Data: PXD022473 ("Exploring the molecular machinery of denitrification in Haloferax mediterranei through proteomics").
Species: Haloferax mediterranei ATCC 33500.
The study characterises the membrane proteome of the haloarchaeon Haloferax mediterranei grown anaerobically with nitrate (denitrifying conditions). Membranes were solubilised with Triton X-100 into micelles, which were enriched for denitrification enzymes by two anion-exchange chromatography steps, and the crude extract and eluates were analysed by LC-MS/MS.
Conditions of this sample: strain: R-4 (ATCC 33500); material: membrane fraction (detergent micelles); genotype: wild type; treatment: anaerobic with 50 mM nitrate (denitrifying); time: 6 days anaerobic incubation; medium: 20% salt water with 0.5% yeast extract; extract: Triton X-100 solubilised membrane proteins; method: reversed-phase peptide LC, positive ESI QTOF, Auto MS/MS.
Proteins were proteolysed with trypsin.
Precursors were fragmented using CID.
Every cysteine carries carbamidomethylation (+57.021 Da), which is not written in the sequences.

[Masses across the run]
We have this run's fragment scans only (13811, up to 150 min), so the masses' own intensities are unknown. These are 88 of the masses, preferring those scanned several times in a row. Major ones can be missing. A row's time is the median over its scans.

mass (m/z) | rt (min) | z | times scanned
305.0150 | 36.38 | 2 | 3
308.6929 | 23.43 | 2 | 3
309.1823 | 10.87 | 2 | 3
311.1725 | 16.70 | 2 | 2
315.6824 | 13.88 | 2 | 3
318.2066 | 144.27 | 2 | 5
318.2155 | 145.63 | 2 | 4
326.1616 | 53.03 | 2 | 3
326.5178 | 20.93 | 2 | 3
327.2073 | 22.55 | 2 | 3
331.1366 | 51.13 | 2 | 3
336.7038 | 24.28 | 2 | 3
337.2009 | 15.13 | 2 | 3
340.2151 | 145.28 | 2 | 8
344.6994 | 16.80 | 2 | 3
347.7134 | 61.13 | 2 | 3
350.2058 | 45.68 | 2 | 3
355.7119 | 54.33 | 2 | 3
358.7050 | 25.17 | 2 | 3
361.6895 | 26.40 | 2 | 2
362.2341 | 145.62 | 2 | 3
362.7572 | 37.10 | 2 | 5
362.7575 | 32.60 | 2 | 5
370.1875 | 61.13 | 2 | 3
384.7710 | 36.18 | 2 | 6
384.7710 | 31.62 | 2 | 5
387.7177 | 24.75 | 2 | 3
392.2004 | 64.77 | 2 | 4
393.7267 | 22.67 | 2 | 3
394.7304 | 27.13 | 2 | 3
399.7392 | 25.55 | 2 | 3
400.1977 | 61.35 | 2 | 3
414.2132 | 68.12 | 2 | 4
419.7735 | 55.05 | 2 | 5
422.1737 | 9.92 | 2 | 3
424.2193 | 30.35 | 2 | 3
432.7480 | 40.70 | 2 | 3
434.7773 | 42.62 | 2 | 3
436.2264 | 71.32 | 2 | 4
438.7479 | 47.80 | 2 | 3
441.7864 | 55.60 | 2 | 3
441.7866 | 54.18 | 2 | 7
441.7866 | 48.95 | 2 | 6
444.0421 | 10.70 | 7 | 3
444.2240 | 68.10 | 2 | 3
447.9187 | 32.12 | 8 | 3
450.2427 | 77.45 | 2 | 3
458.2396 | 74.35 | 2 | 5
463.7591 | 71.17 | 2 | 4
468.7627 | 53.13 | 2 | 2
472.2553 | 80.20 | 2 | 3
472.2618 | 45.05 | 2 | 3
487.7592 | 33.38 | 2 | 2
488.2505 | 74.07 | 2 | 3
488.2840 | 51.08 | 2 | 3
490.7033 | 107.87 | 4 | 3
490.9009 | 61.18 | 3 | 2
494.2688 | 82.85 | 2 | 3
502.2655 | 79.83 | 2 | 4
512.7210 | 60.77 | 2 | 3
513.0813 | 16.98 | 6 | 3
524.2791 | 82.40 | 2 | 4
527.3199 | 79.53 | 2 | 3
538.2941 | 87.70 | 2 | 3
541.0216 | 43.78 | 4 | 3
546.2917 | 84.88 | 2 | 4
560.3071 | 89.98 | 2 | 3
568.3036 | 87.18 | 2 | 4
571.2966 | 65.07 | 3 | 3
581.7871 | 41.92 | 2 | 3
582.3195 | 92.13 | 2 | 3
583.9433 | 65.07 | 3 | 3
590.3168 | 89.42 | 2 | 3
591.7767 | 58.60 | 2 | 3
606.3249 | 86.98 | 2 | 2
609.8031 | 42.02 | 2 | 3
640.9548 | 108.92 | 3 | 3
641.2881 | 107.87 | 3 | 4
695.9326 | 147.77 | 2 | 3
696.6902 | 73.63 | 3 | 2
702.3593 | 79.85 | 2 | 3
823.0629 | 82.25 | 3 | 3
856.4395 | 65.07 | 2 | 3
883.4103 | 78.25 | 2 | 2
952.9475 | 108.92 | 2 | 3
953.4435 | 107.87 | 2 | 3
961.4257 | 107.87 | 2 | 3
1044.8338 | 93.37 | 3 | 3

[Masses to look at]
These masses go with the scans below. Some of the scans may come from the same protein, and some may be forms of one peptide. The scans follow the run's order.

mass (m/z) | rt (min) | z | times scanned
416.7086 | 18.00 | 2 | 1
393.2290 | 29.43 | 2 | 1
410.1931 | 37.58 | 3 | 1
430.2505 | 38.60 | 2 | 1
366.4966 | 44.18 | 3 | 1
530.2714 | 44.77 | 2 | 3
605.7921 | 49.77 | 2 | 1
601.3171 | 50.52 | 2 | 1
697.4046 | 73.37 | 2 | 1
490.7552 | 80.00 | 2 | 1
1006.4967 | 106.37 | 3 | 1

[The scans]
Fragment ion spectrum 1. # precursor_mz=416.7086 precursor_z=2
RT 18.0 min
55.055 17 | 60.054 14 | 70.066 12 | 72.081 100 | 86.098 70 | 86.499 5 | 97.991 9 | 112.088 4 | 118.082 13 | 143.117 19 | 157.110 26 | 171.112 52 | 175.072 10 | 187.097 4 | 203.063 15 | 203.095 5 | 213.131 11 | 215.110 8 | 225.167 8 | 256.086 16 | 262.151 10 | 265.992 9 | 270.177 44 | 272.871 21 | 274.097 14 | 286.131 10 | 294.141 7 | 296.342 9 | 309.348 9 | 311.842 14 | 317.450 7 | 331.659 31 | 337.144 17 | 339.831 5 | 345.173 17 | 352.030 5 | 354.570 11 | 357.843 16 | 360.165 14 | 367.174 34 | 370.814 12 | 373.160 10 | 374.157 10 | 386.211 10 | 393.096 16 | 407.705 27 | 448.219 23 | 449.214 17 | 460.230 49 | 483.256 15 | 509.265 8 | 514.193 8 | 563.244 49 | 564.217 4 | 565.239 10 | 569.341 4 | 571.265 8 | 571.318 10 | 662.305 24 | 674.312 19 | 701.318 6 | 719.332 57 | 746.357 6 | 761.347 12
Annotation:
mz,ion
262.151,y2
448.219,y4
563.244,y5
662.305,y6
331.659,y6^2
719.332,y7
360.165,y7^2
171.112,b2
270.177,b3
571.265,b6
157.110,y1-H2O
701.318,y7-H2O
143.117,a2
407.705,parent-H2O^2
72.081,imm(V)
86.098,imm(L/I)
112.088,imm(R-NH3)
Possible peptides: {"LGVDADSR": "fairly confident"}

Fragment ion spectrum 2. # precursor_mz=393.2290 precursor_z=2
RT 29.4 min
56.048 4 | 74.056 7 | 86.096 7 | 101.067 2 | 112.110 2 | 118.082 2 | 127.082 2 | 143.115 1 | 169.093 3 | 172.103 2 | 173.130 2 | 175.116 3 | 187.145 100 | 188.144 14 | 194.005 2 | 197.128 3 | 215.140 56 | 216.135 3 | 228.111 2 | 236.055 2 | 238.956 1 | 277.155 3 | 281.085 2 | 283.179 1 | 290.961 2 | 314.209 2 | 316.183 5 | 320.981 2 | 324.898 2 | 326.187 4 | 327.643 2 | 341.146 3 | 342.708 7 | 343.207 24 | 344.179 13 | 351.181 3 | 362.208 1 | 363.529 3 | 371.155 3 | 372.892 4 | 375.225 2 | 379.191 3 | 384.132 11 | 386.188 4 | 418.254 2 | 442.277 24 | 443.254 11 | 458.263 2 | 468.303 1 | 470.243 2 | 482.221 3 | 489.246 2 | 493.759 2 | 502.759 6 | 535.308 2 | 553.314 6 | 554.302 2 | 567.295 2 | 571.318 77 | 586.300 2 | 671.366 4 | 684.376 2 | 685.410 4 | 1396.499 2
Annotation:
mz,ion
175.116,y1
343.207,y3
442.277,y4
571.318,y5
342.708,y6^2
215.140,b2
344.179,b3
443.254,b4
326.187,y3-NH3
553.314,y5-H2O
554.302,y5-NH3
277.155,y5-H2O^2
197.128,b2-H2O
187.145,a2
316.183,a3
86.096,imm(L/I)
Possible peptides: {"TLEVPAR": "confident"}

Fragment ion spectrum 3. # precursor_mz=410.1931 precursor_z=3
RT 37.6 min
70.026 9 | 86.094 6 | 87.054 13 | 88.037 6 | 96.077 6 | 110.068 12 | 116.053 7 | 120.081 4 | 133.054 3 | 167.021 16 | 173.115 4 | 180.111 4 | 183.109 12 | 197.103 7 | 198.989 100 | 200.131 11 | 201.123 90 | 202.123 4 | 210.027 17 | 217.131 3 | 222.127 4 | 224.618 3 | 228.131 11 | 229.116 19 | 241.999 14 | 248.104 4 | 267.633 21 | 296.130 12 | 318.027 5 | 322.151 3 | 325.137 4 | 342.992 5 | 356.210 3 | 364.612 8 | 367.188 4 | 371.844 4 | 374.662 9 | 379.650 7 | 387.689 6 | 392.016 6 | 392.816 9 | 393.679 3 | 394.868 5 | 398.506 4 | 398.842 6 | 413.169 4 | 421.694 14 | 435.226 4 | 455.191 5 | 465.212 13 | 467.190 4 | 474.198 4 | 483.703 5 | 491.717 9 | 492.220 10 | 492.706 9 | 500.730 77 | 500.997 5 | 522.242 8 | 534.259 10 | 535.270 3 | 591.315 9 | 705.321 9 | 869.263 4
Annotation:
mz,ion
534.259,y4
267.633,y4^2
705.321,y6
421.694,y7^2
465.212,y8^2
500.730,y9^2
229.116,b2
491.717,y9-H2O^2
492.220,y9-NH3^2
88.037,a1
201.123,a2
296.130,int ASH
86.094,imm(L/I)
87.054,imm(N)
110.068,imm(H)
120.081,imm(F)
Possible peptides: {"DIASHGNPFDR": "confident"}

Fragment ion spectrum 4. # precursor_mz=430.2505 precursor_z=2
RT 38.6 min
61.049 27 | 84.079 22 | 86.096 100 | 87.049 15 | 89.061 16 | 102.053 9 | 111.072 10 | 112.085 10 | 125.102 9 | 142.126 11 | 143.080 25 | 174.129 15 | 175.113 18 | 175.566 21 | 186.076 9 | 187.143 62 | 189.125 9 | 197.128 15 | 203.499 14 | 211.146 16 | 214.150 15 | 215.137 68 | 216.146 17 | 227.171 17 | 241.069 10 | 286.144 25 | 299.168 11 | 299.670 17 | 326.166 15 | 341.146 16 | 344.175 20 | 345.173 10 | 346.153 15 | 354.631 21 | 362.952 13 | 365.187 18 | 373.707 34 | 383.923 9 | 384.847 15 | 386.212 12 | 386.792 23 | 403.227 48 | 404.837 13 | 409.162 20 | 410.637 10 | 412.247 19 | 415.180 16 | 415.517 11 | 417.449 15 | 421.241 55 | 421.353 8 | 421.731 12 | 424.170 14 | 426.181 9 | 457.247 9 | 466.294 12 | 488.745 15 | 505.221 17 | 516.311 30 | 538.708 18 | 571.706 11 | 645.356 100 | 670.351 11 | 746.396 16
Annotation:
mz,ion
403.227,y3
516.311,y4
645.356,y5
746.396,y6
373.707,y6^2
215.137,b2
344.175,b3
365.187,y6-NH3^2
197.128,b2-H2O
326.166,b3-H2O
187.143,a2
421.241,parent-H2O^2
421.731,parent-NH3^2
86.096,imm(L/I)
102.053,imm(E)
112.085,imm(R-NH3)
Possible peptides: {"LTEILDR": "fairly confident"}

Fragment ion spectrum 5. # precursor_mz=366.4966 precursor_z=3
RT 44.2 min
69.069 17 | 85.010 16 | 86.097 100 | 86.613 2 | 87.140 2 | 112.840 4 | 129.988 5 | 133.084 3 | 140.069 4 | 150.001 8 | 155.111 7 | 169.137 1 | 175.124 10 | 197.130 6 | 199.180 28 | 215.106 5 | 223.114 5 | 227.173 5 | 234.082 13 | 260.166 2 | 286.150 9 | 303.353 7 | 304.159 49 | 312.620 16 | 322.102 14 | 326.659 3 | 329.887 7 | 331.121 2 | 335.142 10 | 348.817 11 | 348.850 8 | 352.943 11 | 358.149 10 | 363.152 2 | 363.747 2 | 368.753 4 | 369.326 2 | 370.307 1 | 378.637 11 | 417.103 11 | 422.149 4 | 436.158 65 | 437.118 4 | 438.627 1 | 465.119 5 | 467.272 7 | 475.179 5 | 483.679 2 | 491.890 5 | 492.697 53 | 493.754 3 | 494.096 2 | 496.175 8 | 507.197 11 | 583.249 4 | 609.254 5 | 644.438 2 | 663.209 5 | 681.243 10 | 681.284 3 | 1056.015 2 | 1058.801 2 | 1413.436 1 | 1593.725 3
Annotation:
mz,ion
304.159,y2
322.102,y5^2
378.637,y6^2
436.158,y7^2
492.697,y8^2
227.173,b2
286.150,y2-H2O
199.180,a2
86.097,imm(L/I)
Possible peptides: {"LIDLDADER, carrying a calcium ion in place of two protons (+37.947 Da) at an undetermined site": "leaning"}

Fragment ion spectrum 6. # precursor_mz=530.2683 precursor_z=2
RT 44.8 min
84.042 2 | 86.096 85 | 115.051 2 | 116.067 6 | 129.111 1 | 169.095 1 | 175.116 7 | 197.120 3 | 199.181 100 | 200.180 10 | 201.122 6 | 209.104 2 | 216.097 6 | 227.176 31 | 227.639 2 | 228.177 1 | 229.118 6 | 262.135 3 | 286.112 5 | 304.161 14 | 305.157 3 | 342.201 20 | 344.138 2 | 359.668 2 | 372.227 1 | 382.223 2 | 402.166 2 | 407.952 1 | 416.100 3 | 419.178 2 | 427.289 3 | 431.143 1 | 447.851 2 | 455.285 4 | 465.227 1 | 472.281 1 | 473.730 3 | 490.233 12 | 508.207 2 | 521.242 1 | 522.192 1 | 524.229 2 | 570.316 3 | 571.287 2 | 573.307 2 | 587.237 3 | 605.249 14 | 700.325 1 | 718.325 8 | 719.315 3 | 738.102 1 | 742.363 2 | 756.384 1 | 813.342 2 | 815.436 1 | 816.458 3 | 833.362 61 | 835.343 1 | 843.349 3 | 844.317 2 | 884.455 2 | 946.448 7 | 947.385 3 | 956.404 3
Annotation:
mz,ion
175.116,y1
304.161,y2
490.233,y4
605.249,y5
718.325,y6
359.668,y6^2
833.362,y7
946.448,y8
473.730,y8^2
227.176,b2
342.201,b3
455.285,b4
570.316,b5
756.384,b7
402.166,y3-NH3
587.237,y5-H2O
700.325,y6-H2O
199.181,a2
427.289,a4
201.122,int ID-CO
229.118,int ID
431.143,int DADE
86.096,imm(L/I)
228.177,b2 M+1
Possible peptides: {"LIDLDADER": "confident"}

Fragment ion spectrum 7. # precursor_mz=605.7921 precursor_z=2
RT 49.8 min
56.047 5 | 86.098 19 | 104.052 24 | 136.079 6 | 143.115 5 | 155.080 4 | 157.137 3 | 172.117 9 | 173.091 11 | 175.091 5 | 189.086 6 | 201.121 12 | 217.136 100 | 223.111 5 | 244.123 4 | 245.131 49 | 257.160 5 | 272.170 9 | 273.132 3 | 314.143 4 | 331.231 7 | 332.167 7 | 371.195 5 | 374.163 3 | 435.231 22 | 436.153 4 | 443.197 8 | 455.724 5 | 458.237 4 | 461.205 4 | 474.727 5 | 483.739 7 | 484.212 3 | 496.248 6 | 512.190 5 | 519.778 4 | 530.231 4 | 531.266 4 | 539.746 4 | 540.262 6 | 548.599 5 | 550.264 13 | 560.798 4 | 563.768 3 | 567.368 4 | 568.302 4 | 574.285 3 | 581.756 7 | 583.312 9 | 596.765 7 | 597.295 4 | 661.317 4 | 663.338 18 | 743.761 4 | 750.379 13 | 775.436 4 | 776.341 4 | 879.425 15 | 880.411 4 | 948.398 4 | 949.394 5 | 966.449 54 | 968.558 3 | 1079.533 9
Annotation:
mz,ion
272.170,y2
435.231,y3
550.264,y4
663.338,y5
750.379,y6
879.425,y7
966.449,y8
483.739,y8^2
1079.533,y9
540.262,y9^2
245.131,b2
332.167,b3
461.205,b4
661.317,b6
776.341,b7
474.727,y8-H2O^2
531.266,y9-H2O^2
443.197,b4-H2O
530.231,b5-H2O
217.136,a2
201.121,int LS
86.098,imm(L/I)
104.052,imm(M)
Possible peptides: {"MLSESIDYPR": "confident"}

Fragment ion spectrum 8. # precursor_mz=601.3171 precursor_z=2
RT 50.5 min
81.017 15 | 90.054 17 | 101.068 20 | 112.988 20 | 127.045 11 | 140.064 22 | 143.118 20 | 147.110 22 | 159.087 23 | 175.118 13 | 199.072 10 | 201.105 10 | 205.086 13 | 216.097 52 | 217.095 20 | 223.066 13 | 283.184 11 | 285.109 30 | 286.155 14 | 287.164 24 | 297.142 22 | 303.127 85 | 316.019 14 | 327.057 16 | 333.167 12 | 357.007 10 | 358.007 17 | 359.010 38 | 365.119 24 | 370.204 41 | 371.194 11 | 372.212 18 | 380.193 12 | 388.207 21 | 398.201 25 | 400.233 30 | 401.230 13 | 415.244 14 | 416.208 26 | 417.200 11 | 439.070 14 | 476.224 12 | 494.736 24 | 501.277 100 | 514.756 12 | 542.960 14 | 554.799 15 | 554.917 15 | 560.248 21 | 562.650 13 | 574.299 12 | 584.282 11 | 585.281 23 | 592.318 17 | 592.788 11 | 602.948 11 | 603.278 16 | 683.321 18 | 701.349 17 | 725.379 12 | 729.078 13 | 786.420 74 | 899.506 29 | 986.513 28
Annotation:
mz,ion
175.118,y1
400.233,y3
501.277,y4
786.420,y6
899.506,y7
216.097,b2
303.127,b3
416.208,b4
701.349,b6
199.072,b2-NH3
398.201,b4-H2O
584.282,b5-H2O
592.318,parent-H2O^2
Possible peptides: {"TNSLWVTPQR": "confident"}

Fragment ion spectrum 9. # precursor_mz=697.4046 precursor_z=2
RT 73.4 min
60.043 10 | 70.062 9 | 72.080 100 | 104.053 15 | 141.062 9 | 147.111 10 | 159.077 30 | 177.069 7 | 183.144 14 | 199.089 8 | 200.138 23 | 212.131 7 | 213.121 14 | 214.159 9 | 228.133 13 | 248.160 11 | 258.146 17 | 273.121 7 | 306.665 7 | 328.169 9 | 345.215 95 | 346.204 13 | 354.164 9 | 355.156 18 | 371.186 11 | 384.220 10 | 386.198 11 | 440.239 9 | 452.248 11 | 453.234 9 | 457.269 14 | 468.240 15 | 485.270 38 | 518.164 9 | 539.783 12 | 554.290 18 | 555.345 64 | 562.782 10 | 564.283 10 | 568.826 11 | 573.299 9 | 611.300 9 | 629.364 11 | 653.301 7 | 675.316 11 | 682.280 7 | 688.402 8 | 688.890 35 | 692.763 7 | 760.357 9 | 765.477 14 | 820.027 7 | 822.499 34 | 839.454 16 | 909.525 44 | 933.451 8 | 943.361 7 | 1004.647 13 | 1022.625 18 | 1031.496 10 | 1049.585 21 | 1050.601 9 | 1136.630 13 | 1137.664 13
Annotation:
mz,ion
147.111,y1
248.160,y2
345.215,y3
555.345,y5
765.477,y7
822.499,y8
909.525,y9
1022.625,y10
568.826,y11^2
159.077,b2
258.146,b3
485.270,b5
839.454,b9
1049.585,b11
141.062,b2-H2O
355.156,b4-NH3
468.240,b5-NH3
554.290,b6-H2O
611.300,b7-H2O
688.402,parent-H2O^2
688.890,parent-NH3^2
200.138,int NL-CO
228.133,int NL
384.220,int GVNL
60.043,imm(S)
70.062,imm(P)
72.080,imm(V)
Possible peptides: {"TGVNLSGPIPLPTK": "confident"}

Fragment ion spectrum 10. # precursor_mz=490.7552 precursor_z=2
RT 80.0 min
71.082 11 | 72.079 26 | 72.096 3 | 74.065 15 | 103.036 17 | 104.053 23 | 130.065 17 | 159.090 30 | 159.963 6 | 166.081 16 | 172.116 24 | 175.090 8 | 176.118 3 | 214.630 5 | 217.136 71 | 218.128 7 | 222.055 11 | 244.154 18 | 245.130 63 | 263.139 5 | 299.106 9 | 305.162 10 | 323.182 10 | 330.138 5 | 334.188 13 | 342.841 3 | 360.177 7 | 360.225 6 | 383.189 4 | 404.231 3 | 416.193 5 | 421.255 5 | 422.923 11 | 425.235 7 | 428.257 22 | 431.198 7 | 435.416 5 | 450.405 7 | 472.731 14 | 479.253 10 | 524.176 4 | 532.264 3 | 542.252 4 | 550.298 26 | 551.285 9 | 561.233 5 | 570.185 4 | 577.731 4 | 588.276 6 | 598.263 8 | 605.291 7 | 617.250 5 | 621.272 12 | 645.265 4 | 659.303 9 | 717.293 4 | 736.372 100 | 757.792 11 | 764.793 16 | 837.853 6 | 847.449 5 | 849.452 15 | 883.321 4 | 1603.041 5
Annotation:
mz,ion
421.255,y3
550.298,y4
736.372,y5
849.452,y6
425.235,y6^2
245.130,b2
305.162,y2-NH3
404.231,y3-NH3
360.177,y5-NH3^2
217.136,a2
72.079,imm(V)
104.053,imm(M)
159.090,imm(W)
Possible peptides: {"MIWEVFR": "fairly confident"}

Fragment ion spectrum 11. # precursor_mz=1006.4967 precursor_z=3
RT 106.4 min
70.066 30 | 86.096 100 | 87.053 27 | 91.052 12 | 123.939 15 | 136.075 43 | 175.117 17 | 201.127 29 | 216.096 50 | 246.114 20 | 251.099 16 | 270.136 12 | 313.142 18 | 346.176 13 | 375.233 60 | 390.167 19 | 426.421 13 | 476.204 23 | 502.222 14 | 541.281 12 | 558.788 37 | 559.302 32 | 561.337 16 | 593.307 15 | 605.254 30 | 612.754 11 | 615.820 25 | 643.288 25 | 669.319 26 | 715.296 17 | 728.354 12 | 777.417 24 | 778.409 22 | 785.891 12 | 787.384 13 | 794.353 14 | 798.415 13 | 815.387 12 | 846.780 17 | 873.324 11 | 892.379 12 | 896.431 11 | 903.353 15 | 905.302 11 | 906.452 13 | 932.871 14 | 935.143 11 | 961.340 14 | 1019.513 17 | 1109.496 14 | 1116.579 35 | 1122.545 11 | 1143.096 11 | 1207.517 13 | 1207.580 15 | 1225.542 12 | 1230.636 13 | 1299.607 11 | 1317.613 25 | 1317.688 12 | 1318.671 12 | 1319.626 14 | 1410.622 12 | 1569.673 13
Annotation:
mz,ion
175.117,y1
375.233,y3
561.337,y5
777.417,y7
906.452,y8
1116.579,y10
558.788,y10^2
1230.636,y11
615.820,y11^2
1317.688,y12
1143.096,y21^2
216.096,b2
476.204,b4
605.254,b5
715.296,b7-H2O
1207.517,b12-NH3
1319.626,b13-H2O
390.167,int PYE
643.288,int PLETDS
70.066,imm(P)
86.096,imm(L/I)
136.075,imm(Y)
Possible peptides: {"TNPYEGAGTGYLLYSLSNPLETDSVSLR": "fairly confident"}

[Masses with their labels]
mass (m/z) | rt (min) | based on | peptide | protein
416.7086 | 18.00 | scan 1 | LGVDADSR | ArsR family transcriptional regulator (I3R7J9)
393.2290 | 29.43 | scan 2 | TLEVPAR | rps10P
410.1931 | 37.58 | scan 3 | DIASHGNPFDR | Uncharacterized protein (I3R3G0)
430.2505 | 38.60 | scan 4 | LTEILDR | ArsR family transcriptional regulator (I3R7J9)
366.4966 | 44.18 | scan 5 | LIDLDADER plus a calcium ion in place of two protons (+37.947 Da), site not determined (uncertain) | rps10P, if the peptide is right
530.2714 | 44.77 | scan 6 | LIDLDADER | rps10P
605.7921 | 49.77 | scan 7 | MLSESIDYPR | DUF4013 domain-containing protein (I3R8I6)
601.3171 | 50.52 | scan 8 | TNSLWVTPQR | pacF
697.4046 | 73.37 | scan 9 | TGVNLSGPIPLPTK | rps10P
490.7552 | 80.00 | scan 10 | MIWEVFR | pacF
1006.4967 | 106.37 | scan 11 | TNPYEGAGTGYLLYSLSNPLETDSVSLR | Uncharacterized protein (I3R3G0)

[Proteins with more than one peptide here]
- Scans 1 and 4: 2 peptides of ArsR family transcriptional regulator (HFX_2527, I3R7J9). These scans cover residues 146-152 and 157-164 of its 217 residues.
- Scans 2, 6 and 9: 3 peptides of Small ribosomal subunit protein uS10 (rps10P, I3R1H4). These scans cover residues 30-50 and 72-80 of its 102 residues. Scan 5 may belong here too.
- Scans 3 and 11: 2 peptides of Uncharacterized protein (HFX_1054, I3R3G0). These scans cover residues 128-166 of its 291 residues.
- Scans 8 and 10: 2 peptides of PacF protein (pacF, I3RB88). These scans cover residues 1-7 and 43-52 of its 106 residues.